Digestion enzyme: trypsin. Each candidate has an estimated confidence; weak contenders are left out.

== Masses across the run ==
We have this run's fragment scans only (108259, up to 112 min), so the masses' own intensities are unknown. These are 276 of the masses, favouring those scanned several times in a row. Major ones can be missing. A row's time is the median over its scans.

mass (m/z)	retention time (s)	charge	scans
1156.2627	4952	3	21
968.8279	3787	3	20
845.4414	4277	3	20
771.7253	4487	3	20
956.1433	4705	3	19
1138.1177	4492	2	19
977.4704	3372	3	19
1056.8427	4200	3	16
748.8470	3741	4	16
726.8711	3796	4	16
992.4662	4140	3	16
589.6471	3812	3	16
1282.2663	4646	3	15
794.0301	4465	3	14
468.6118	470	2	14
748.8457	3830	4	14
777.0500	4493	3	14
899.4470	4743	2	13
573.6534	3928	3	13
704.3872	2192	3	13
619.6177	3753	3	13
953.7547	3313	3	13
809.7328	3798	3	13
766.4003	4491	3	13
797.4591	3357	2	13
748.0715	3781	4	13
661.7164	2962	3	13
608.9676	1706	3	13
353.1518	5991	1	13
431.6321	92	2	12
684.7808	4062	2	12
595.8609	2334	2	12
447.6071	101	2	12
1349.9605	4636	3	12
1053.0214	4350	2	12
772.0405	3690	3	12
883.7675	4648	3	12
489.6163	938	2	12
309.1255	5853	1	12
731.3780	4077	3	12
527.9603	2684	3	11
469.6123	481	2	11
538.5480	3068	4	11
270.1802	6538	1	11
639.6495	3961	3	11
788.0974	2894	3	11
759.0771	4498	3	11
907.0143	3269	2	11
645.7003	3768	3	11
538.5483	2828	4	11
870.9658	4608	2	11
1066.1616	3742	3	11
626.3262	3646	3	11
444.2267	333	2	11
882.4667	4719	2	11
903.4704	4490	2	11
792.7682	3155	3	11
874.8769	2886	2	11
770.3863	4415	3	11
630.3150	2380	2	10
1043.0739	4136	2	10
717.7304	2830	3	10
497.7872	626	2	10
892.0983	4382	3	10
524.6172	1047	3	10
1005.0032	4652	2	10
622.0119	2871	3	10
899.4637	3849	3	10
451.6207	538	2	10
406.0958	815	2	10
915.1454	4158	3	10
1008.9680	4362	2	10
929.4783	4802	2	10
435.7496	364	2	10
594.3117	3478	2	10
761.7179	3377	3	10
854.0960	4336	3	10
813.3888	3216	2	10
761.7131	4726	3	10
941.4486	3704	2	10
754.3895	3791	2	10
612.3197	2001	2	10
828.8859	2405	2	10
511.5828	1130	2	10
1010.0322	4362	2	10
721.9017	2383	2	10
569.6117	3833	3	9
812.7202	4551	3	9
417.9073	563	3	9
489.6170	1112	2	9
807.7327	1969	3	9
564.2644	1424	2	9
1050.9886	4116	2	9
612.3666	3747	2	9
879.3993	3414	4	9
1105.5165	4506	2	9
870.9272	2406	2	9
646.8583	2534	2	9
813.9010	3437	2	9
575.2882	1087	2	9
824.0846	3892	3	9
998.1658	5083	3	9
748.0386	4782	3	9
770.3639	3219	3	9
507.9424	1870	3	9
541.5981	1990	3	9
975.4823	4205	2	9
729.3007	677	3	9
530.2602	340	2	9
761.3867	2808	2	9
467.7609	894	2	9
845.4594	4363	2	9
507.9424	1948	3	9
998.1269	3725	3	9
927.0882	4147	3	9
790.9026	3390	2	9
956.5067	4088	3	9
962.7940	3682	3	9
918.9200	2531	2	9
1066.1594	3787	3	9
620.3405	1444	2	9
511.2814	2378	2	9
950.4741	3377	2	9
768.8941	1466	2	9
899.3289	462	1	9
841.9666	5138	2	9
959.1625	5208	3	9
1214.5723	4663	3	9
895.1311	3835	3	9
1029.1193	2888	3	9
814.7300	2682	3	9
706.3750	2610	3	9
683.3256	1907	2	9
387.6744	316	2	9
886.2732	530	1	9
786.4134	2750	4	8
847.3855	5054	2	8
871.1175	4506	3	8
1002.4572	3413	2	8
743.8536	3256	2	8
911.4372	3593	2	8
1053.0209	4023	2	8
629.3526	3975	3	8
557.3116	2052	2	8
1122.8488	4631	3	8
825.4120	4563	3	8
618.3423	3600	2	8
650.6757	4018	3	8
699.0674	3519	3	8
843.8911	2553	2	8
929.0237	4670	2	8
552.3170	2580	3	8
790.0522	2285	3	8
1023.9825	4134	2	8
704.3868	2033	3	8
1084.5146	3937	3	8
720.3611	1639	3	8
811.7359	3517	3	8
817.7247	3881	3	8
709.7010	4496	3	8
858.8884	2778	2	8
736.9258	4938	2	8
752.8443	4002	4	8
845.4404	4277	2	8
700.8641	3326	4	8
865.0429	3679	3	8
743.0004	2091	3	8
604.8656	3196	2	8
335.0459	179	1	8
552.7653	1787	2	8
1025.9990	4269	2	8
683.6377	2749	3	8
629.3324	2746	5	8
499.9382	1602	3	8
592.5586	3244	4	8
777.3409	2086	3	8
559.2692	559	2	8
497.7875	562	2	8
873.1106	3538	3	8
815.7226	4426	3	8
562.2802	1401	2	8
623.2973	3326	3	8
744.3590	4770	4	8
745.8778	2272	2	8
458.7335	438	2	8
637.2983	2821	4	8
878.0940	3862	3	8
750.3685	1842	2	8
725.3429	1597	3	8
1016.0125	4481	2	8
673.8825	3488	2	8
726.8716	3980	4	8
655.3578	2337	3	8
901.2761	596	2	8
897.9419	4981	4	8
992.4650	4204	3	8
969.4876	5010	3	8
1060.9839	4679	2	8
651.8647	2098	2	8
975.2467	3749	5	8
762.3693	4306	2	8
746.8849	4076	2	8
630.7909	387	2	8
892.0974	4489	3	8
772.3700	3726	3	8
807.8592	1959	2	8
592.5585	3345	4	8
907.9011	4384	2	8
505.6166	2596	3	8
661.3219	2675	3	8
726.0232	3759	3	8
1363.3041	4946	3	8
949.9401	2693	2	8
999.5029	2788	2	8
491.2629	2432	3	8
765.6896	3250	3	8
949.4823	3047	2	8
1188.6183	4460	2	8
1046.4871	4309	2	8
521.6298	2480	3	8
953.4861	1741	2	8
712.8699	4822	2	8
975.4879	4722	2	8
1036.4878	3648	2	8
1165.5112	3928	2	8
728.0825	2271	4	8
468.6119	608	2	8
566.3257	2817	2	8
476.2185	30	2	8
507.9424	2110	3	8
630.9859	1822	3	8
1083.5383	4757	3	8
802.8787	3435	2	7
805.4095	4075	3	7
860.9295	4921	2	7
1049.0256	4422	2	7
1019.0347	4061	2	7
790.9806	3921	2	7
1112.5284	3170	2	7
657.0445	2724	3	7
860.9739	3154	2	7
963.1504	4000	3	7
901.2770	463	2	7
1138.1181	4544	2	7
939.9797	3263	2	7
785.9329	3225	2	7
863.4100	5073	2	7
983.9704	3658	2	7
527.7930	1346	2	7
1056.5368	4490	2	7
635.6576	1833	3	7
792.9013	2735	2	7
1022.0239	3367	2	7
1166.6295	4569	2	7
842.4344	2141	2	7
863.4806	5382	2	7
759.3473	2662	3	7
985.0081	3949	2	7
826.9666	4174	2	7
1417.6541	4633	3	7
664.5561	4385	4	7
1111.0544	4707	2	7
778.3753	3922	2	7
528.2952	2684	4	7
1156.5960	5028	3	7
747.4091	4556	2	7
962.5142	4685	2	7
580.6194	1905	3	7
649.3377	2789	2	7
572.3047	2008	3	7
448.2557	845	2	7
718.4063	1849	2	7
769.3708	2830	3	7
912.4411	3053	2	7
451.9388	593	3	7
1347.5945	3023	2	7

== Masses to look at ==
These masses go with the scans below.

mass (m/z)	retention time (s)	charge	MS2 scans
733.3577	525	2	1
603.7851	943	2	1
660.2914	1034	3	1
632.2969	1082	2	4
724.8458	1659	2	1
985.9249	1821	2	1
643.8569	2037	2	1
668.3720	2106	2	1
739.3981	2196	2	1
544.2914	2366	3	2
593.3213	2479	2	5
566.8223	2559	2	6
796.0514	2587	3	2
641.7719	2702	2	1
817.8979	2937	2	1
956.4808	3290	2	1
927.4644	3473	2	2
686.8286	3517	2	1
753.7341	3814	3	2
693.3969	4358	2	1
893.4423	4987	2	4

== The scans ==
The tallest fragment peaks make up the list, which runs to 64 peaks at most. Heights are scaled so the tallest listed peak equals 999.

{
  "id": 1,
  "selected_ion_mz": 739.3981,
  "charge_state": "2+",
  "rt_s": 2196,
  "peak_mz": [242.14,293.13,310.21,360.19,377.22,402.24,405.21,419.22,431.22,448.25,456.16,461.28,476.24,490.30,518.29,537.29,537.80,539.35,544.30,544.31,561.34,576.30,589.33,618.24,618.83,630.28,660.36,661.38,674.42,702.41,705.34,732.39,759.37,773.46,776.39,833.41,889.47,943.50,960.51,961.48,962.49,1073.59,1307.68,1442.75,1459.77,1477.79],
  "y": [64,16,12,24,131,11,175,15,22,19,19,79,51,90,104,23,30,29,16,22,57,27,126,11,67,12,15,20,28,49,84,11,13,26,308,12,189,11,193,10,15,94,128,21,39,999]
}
First choice: GLAYIAIAEDGTRK
Probability correct: 0.99
Interpreted peaks:
b3	242.14
a4	377.22
b4	405.21
AYIA internal	419.22
y4	461.28
a5	490.30
b5	518.29
y10++	537.29
y10++ isotope	537.80
a6	561.34
y5	576.30
b6	589.33
y11++	618.83
a7	674.42
b7	702.41
y6	705.34
y7-NH3	759.37
b8	773.46
y7	776.39
y8	889.47
y9-NH3	943.50
y9	960.51
y10	1073.59
y12	1307.68
p	1477.79

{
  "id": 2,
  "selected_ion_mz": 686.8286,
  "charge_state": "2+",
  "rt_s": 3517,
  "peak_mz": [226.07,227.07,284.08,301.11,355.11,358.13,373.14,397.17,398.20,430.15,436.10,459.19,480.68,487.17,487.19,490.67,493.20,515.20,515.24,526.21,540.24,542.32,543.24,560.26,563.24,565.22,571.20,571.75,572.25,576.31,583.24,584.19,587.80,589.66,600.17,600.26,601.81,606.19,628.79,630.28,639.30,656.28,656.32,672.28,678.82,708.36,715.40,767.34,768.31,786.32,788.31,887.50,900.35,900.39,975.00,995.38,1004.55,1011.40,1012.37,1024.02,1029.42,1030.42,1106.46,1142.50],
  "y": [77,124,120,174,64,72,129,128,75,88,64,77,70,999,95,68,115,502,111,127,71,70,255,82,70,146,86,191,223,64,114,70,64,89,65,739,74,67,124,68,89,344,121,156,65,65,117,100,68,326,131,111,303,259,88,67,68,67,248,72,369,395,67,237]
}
First choice: NQDEIGENELLV
Probability correct: 0.99
Interpreted peaks:
GEN internal	301.11
b3	358.13
b4	487.17
b5-NH3	583.24
b5	600.26
b7-H2O	768.31
b7	786.32
b8	900.35
b9-H2O	1011.40
b9-NH3	1012.37
b9	1029.42
b9 isotope	1030.42
b10	1142.50

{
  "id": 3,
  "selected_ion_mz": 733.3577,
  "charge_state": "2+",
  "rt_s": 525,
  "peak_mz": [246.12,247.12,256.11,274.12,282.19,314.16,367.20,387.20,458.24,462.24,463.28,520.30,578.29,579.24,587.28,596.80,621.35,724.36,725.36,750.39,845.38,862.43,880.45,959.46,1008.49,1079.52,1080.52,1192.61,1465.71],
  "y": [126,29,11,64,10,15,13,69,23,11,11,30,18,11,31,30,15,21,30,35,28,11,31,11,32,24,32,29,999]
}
First choice: C[Carbamidomethyl]IIAEEETGKTSK
Probability correct: 0.99
Interpreted peaks:
a2	246.12
b2-H2O	256.11
b2	274.12
b3	387.20
b4	458.24
y4	463.28
y5	520.30
b5	587.28
y11++	596.80
y6	621.35
p-H2O++	724.36
y7	750.39
b7	845.38
y8-NH3	862.43
y9	1008.49
y10	1079.52
y10 isotope	1080.52
y11	1192.61
p	1465.71

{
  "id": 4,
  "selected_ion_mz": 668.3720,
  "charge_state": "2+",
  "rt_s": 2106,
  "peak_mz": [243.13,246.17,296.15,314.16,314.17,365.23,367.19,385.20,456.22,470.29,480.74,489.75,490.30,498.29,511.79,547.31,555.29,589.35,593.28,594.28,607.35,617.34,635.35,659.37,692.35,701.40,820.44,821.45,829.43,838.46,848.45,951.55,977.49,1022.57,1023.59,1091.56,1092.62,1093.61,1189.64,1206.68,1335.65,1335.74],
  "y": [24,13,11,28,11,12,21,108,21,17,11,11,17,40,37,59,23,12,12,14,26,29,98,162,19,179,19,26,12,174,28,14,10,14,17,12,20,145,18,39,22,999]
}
First choice: EIAAIHPNMIVK
Probability correct: 0.99
Interpreted peaks:
b2	243.13
b3-H2O	296.15
b3	314.17
b4-H2O	367.19
b4	385.20
PNMI internal	456.22
a5	470.29
b9-NH3++	480.74
y4	490.30
b5	498.29
y9++	511.79
y10++	547.31
PNMIV internal	555.29
a6	607.35
b6-H2O	617.34
b6	635.35
p-H2O++	659.37
y6	701.40
y7-NH3	821.45
b8-NH3	829.43
y7	838.46
y8	951.55
b9	977.49
y9	1022.57
y10	1093.61
b11	1189.64
y11	1206.68
p	1335.74

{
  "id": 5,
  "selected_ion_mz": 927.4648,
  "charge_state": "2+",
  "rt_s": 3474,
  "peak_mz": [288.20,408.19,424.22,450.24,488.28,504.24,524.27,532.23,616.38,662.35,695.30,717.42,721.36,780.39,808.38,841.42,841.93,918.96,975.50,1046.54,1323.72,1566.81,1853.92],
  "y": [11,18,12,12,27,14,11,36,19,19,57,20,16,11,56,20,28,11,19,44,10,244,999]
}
First choice: TADPFYIAEETKAELR
Probability correct: 0.99
Interpreted peaks:
y2	288.20
PFY internal	408.19
FYI internal	424.22
y4	488.28
a5	504.24
b5	532.23
y5	616.38
b6	695.30
y6	717.42
PFYIAE internal	721.36
a7	780.39
b7	808.38
y14++	841.42
y14++ isotope	841.93
p-NH3++	918.96
y8	975.50
y9	1046.54
y13	1566.81
p	1853.92

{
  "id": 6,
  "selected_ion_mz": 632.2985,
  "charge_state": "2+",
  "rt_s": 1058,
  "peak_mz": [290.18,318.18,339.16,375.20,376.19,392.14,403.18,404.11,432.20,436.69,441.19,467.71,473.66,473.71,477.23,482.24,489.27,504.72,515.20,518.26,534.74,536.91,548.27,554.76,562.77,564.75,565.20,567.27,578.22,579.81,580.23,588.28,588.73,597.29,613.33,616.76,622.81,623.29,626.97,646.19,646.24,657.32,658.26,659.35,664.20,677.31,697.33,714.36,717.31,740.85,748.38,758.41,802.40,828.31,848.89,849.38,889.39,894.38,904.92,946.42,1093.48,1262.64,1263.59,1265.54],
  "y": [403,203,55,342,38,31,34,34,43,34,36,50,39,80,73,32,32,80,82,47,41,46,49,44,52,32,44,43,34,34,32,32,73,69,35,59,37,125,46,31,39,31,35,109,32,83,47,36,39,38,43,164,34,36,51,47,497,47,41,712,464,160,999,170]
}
First choice: [Carbamidomethyl]-IFGPDETASNR
Probability correct: 0.80
Alternative assignments: anything else, 0.20
Interpreted peaks:
a2	290.18
b2	318.18
y6++	339.16
b3	375.20
y3	376.19
y8-NH3++	436.69
y9++	473.71
y5	548.27
p-H2O++	623.29
y6	677.31
y8	889.39
y10	1093.48
p	1263.59

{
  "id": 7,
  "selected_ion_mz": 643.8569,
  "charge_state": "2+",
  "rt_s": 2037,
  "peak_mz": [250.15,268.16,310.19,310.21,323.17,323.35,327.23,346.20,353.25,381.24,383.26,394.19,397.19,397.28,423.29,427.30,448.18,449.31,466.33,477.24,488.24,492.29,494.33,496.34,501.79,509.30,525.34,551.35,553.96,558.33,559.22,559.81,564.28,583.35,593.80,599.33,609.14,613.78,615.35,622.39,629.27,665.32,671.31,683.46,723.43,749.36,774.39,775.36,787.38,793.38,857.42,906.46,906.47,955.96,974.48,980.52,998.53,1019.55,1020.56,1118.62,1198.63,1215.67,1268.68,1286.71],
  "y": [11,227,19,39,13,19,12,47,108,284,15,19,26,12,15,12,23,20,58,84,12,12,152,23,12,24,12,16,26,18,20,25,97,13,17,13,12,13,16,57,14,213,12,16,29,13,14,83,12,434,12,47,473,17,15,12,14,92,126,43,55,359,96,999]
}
First choice: APVLIQTSMGAAK
Probability correct: 0.99
Interpreted peaks:
b3	268.16
PVL internal	310.21
y4	346.20
a4	353.25
b4	381.24
y8++	397.19
QTSM internal	448.18
a5	466.33
y5	477.24
b5	494.33
PVLIQ internal	551.35
y11++	559.81
y6	564.28
y12-H2O++	599.33
b6	622.39
y7	665.32
b7	723.43
y8-H2O	775.36
y8	793.38
y9	906.47
b10-H2O	980.52
b10	998.53
y10	1019.55
y11	1118.62
y12-NH3	1198.63
y12	1215.67
p	1286.71

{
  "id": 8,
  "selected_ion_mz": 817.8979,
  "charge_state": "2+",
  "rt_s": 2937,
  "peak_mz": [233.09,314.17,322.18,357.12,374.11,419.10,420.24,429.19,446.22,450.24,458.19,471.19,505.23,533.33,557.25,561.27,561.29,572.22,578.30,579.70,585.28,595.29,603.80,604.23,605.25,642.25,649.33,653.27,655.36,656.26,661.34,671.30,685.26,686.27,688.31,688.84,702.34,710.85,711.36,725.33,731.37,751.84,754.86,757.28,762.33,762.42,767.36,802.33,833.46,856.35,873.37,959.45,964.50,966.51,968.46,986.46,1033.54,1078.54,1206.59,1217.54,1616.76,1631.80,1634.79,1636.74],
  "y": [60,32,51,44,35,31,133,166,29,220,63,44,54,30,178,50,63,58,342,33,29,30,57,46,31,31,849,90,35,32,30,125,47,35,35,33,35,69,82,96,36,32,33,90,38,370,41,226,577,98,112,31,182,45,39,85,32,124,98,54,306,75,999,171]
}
First choice: VDVDQNMALAQQFR
Probability correct: 0.99
Interpreted peaks:
b3	314.17
y2	322.18
b4	429.19
y3	450.24
DVDQ internal	458.19
b5	557.25
y4-NH3	561.27
y4	578.30
y10-NH3++	595.29
y10++	603.80
y5	649.33
b6	671.30
y12-NH3++	702.34
y12++	710.85
y12++ isotope	711.36
y6	762.42
b7	802.33
y7	833.46
b8-NH3	856.35
b8	873.37
y8	964.50
b9-H2O	968.46
b9	986.46
y9	1078.54
y10	1206.59
p	1634.79

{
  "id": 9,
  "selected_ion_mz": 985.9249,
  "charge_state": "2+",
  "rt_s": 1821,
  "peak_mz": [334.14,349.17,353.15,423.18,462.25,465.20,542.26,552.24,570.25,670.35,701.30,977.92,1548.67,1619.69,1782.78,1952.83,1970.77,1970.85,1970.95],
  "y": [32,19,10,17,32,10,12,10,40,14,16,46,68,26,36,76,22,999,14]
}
First choice: STYAFMNQNEDHALSDK
Probability correct: 0.99
Interpreted peaks:
b3-H2O	334.14
y3	349.17
b4	423.18
y4	462.25
a5	542.26
b5-H2O	552.24
b5	570.25
y6	670.35
b6	701.30
y13	1548.67
y14	1619.69
y15	1782.78
p	1970.85

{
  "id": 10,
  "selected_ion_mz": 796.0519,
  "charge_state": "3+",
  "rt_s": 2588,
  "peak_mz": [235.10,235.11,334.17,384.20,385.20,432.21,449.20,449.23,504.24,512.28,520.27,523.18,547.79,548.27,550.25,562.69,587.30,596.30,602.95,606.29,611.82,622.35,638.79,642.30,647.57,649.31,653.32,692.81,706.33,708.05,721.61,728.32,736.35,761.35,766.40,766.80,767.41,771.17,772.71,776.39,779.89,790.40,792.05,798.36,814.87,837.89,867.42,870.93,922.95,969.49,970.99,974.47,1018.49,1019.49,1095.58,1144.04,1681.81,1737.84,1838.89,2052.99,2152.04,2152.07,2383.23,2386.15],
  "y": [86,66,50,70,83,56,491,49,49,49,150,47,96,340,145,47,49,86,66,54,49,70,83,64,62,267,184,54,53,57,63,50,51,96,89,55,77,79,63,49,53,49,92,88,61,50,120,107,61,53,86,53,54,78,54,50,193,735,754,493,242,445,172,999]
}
First choice: AYVDVTGDTENKPMVIGGGTYAK
Probability correct: 0.90
Interpreted peaks:
b2	235.10
b3	334.17
b4	449.20
a5	520.27
b5	548.27
y6	596.30
b12-NH3++	638.79
b6	649.31
y7	653.32
b7	706.33
b14++	761.35
y8	766.40
p-NH3+++	790.40
b16++	867.42
y19++	969.49
y20-NH3++	1018.49
y17	1737.84
y18	1838.89
y20	2052.99
y21	2152.07
p	2386.15

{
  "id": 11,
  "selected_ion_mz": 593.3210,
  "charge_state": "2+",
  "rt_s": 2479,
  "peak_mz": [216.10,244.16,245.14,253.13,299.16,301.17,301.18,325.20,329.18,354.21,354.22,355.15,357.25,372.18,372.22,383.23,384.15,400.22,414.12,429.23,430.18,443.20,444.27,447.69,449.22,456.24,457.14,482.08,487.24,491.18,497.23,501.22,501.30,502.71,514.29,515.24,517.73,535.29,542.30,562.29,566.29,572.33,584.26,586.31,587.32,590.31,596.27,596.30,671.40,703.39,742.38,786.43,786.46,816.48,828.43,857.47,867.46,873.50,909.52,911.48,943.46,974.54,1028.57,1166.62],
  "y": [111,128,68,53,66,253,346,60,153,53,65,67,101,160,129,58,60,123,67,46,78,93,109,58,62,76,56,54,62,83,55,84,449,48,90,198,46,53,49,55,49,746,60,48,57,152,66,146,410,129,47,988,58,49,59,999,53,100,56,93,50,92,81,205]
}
First choice: TGGLADVAGSLPK
Probability correct: 0.99
Interpreted peaks:
b3	216.10
y2	244.16
b4	329.18
y3	357.25
a5	372.22
b5	400.22
y9++	429.23
y4	444.27
a6	487.24
b6-H2O	497.23
y5	501.30
y11++	514.29
b6	515.24
y6	572.33
b7-H2O	596.30
y7	671.40
b9	742.38
y8	786.43
y9	857.47

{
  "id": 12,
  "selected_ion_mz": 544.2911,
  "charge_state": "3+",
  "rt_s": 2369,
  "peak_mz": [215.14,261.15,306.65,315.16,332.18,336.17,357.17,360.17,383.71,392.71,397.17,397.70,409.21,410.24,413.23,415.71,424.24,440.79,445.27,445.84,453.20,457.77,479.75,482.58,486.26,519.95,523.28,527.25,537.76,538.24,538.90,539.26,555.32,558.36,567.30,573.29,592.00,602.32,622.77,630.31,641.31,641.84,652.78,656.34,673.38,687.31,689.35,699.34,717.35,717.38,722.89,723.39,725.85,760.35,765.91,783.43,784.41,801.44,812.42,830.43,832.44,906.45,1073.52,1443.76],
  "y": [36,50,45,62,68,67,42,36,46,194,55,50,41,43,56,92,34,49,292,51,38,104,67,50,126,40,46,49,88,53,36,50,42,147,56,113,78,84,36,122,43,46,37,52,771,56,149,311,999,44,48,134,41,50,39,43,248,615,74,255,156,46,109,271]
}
First choice: SRIESGSLQDLIANK
Probability correct: 0.99
Interpreted peaks:
y2	261.15
b6-H2O++	306.65
y3-NH3	315.16
LQD internal	357.17
y7-NH3++	392.71
DLIA internal	413.23
b8++	415.71
y4	445.27
y8++	457.77
b9++	479.75
b4	486.26
y5	558.36
b5	573.29
a6	602.32
b6	630.31
b12-NH3++	641.84
y6	673.38
a7	689.35
b7-H2O	699.34
b7	717.35
y7-H2O	783.43
y7-NH3	784.41
y7	801.44
b8-H2O	812.42
b8	830.43
b10	1073.52

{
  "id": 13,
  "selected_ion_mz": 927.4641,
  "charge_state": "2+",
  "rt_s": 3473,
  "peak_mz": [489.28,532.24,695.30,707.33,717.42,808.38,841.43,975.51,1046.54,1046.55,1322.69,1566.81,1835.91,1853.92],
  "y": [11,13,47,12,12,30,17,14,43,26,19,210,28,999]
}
The same precursor as scan 5 and at about the same time. Recurring here: scan 5's b5, b6, b7, y6, y8, y9, y13 and y14++.
First choice: TADPFYIAEETKAELR
Probability correct: 0.90
Interpreted peaks:
b5	532.24
b6	695.30
y6	717.42
b7	808.38
y14++	841.43
y8	975.51
y9	1046.55
y11	1322.69
y13	1566.81
p	1853.92

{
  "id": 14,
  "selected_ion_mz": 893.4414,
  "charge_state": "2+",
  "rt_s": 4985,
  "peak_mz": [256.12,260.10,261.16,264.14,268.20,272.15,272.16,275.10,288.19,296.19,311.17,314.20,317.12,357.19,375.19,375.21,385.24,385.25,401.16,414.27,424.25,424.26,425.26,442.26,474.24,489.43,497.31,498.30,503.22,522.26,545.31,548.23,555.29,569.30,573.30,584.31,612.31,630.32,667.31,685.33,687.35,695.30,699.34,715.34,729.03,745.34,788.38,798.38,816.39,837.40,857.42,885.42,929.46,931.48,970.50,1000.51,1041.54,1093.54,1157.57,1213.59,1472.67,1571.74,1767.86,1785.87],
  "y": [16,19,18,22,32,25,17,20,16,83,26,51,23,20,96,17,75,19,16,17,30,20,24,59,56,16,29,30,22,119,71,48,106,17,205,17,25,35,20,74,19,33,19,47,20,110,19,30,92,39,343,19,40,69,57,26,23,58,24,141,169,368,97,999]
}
First choice: LTVAGMGDALATYFEAR
Probability correct: 0.99
Interpreted peaks:
AGM internal	260.10
b3-H2O	296.19
b3	314.20
y3-H2O	357.19
y3	375.21
b4	385.24
a5	414.27
b5-H2O	424.26
b5	442.26
y4	522.26
a6	545.31
b6-H2O	555.29
b6	573.30
b7-H2O	612.31
b7	630.32
y5-H2O	667.31
y5	685.33
b8	745.34
b9-H2O	798.38
b9	816.39
y7	857.42
b10	929.46
y8	970.50
b11	1000.51
y9	1041.54
y11	1213.59
y14	1472.67
y15	1571.74
p	1785.87

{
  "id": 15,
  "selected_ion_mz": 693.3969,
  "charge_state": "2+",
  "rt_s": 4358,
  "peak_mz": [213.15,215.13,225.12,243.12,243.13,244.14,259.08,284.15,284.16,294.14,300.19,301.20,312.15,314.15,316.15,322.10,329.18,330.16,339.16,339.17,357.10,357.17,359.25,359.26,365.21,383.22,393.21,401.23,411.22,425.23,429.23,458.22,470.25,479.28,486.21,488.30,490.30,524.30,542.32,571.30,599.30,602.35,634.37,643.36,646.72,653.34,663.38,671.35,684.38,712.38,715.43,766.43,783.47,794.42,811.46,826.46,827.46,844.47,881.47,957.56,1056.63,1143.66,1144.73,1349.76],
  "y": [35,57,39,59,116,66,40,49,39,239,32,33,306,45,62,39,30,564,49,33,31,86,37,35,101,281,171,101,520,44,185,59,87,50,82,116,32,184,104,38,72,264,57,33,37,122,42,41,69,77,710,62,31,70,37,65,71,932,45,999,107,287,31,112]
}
First choice: ELSVLELNELVK
Probability correct: 0.99
Interpreted peaks:
a2	215.13
b2	243.13
LSV internal	300.19
b3-H2O	312.15
b3	330.16
ELN-H2O internal	339.17
ELN internal	357.17
y3	359.26
b4-H2O	411.22
b4	429.23
y8++	479.28
ELNE internal	486.21
y4	488.30
b5-H2O	524.30
b5	542.32
y5	602.35
a6	643.36
b6-H2O	653.34
b6	671.35
p-H2O++	684.38
y6	715.43
b7-H2O	766.43
y7-H2O	826.46
y7-NH3	827.46
y7	844.47
b8-NH3	881.47
y8	957.56
y9	1056.63
y10	1143.66

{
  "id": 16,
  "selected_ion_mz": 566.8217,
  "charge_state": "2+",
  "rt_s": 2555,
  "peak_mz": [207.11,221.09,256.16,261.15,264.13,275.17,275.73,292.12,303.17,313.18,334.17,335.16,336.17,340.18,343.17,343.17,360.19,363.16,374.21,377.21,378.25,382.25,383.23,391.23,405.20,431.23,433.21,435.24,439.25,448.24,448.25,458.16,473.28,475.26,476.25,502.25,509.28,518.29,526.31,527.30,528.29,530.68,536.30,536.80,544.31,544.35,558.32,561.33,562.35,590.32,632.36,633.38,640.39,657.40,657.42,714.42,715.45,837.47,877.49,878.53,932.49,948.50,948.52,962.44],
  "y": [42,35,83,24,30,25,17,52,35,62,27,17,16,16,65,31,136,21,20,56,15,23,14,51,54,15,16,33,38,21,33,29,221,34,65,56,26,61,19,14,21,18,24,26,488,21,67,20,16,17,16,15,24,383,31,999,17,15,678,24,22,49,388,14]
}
First choice: ALAYGLAIGGAR
Probability correct: 0.99
Interpreted peaks:
b3	256.16
y3	303.17
y4-NH3	343.17
y4	360.19
y9++	439.25
a5	448.25
y5	473.28
b5	476.25
y6	544.31
p-NH3++	558.32
y7	657.40
y8	714.42
y9	877.49
y10	948.52

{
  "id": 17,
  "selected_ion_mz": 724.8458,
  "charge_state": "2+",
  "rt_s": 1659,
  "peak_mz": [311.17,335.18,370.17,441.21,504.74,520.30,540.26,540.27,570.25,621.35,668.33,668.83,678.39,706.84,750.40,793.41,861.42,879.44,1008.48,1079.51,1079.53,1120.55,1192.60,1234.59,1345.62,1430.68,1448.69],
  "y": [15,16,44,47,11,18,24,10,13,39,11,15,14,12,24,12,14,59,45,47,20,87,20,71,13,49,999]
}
Compared with scan 3, the neutral mass is about 17.02 Da lighter. Recurring here: scan 3's y5, y6, y7, y9, y10 and y11. Shifted by that mass: scan 3's b3 to 370.17, b4 to 441.21, b5 to 570.25.
First choice: C[Pyro-carbamidomethyl]IIAEEETGKTSK
Probability correct: 0.75
Alternative assignments: anything else, 0.25
Interpreted peaks:
y3	335.18
b3	370.17
b4	441.21
y9++	504.74
y5	520.30
y10++	540.26
b5	570.25
y6	621.35
y7	750.40
y8-H2O	861.42
y8	879.44
y9	1008.48
y10	1079.53
y11	1192.60
p	1448.69

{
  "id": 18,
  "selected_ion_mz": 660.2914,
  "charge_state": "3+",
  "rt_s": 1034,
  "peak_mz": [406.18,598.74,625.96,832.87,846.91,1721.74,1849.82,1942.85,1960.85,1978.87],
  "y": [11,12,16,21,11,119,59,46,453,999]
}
First choice: EKGGEAVLHTC[Carbamidomethyl]EDFDGSK
Probability correct: 0.60
Alternative assignments: anything else, 0.40
Interpreted peaks:
y15++	832.87
y16	1721.74
y17	1849.82

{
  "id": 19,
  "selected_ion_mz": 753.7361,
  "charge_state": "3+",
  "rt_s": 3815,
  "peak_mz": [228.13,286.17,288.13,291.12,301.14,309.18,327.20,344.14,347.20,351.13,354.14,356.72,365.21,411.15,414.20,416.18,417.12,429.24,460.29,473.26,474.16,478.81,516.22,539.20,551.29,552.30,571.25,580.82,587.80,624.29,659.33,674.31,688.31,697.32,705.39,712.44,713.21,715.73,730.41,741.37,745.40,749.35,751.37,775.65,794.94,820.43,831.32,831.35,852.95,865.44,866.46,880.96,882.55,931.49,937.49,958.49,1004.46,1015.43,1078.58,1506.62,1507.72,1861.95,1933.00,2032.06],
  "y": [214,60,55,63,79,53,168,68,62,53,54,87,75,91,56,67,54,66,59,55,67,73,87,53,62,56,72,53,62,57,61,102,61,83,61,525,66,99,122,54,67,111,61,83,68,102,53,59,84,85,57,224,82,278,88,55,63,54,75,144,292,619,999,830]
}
First choice: NLVATGDEIATEYGIPVVNKR
Probability correct: 0.90
Interpreted peaks:
b2	228.13
IAT internal	286.17
b3	327.20
y6++	356.72
y6	712.44
y13++	730.41
y14++	794.94
y16++	880.96
y8	882.55
y17++	931.49
y18-NH3++	958.49
y17	1861.95
y18	1933.00
y19	2032.06

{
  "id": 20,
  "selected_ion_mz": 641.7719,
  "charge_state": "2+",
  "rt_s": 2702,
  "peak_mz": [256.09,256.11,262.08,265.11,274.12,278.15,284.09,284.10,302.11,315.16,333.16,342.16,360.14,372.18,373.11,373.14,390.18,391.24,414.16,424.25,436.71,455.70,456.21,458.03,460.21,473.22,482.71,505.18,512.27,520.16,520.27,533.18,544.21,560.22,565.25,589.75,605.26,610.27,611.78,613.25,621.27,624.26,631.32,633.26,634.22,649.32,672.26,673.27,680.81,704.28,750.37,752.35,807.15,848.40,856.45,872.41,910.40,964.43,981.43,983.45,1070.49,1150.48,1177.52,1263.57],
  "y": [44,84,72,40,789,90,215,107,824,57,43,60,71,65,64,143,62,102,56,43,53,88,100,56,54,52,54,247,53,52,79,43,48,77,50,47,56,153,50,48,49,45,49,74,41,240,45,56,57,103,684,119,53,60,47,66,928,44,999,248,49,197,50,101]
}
First choice: DWAC[Carbamidomethyl]TEELMK
Probability correct: 0.99
Interpreted peaks:
C[Carbamidomethyl]T internal	262.08
a2	274.12
y2	278.15
b2-H2O	284.10
b2	302.11
b3	373.14
y3	391.24
y7++	455.70
TEEL internal	473.22
y8-NH3++	482.71
a4	505.18
y4	520.27
b4	533.18
p-NH3++	633.26
b5	634.22
y5	649.32
y6	750.37
y7	910.40
y8	981.43
y9-NH3	1150.48

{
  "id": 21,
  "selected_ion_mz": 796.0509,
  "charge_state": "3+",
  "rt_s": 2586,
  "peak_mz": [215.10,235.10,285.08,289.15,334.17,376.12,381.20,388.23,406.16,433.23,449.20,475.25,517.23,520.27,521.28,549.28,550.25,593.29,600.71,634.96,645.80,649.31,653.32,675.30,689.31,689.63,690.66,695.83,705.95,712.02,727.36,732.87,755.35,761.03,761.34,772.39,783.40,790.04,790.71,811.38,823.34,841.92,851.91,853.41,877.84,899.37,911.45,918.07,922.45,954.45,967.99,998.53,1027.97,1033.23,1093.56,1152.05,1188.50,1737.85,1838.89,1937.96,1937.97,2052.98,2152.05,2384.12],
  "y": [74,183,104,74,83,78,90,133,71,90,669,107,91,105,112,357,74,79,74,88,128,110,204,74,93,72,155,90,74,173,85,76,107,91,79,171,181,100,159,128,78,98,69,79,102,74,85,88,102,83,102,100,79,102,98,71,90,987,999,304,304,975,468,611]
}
Same precursor as scan 10 and at about the same time. Shared peaks include that scan's b4, b6, b14++, y7, y17, y18, y20 and y21.
First choice: AYVDVTGDTENKPMVIGGGTYAK
Probability correct: 0.99
Interpreted peaks:
b2	235.10
b3	334.17
y9++	433.23
b4	449.20
b6	649.31
y7	653.32
b13++	695.83
y14++	732.87
b14++	761.34
y15++	783.40
p-H2O+++	790.04
y18-NH3++	911.45
y11	1093.56
y17	1737.85
y18	1838.89
y19	1937.97
y20	2052.98
y21	2152.05

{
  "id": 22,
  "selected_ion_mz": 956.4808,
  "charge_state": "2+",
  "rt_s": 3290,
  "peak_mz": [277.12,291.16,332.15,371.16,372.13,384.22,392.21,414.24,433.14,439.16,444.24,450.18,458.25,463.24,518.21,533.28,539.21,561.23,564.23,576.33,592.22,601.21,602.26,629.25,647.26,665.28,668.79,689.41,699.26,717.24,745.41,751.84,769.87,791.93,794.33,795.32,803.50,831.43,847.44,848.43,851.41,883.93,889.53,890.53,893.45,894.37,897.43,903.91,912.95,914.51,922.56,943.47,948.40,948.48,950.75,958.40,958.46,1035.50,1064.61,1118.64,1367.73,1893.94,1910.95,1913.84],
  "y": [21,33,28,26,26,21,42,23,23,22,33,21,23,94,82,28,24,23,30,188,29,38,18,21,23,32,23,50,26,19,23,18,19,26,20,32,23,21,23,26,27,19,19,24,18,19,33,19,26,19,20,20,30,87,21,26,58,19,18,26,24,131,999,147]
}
First choice: TTEGEFETQSLILATGSK
Probability correct: 0.99
Interpreted peaks:
y3	291.16
b3	332.15
b4-H2O	371.16
y4	392.21
y5	463.24
b5	518.21
y6	576.33
b6-H2O	647.26
b6	665.28
y7	689.41
b7	794.33
y9	889.53
y17-NH3++	897.43
y11	1118.64

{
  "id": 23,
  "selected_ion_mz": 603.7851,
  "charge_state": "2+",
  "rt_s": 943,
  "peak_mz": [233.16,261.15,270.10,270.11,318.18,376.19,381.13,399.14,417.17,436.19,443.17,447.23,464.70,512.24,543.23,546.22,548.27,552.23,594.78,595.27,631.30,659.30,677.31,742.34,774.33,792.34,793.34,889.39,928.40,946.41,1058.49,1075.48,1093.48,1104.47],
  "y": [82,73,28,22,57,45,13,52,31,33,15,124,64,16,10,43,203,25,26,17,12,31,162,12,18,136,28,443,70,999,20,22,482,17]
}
First choice: IFGPDETASNR
Probability correct: 0.99
Interpreted peaks:
a2	233.16
b2	261.15
GPD internal	270.11
b3	318.18
y3	376.19
GPDE internal	399.14
FGPD internal	417.17
y8-H2O++	436.19
PDET internal	443.17
y4	447.23
y9-H2O++	464.70
b5-H2O	512.24
y5	548.27
p-H2O++	594.78
p-NH3++	595.27
a6	631.30
b6	659.30
y6	677.31
b7-H2O	742.34
y7-H2O	774.33
y7	792.34
y8	889.39
y9-H2O	928.40
y9	946.41
y10-H2O	1075.48
y10	1093.48

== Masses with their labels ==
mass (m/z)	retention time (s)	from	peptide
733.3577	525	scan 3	C[Carbamidomethyl]IIAEEETGKTSK
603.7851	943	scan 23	IFGPDETASNR
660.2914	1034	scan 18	EKGGEAVLHTC[Carbamidomethyl]EDFDGSK (uncertain)
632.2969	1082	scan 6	[Carbamidomethyl]-IFGPDETASNR (uncertain)
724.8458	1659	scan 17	C[Pyro-carbamidomethyl]IIAEEETGKTSK (uncertain)
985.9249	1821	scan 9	STYAFMNQNEDHALSDK
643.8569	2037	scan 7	APVLIQTSMGAAK
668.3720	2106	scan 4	EIAAIHPNMIVK
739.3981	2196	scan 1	GLAYIAIAEDGTRK
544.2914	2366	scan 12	SRIESGSLQDLIANK
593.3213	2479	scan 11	TGGLADVAGSLPK
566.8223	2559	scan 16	ALAYGLAIGGAR
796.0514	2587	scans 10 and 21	AYVDVTGDTENKPMVIGGGTYAK
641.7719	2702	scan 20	DWAC[Carbamidomethyl]TEELMK
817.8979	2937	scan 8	VDVDQNMALAQQFR
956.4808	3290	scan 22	TTEGEFETQSLILATGSK
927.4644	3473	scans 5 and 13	TADPFYIAEETKAELR
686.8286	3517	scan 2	NQDEIGENELLV
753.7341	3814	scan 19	NLVATGDEIATEYGIPVVNKR
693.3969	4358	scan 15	ELSVLELNELVK
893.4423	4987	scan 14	LTVAGMGDALATYFEAR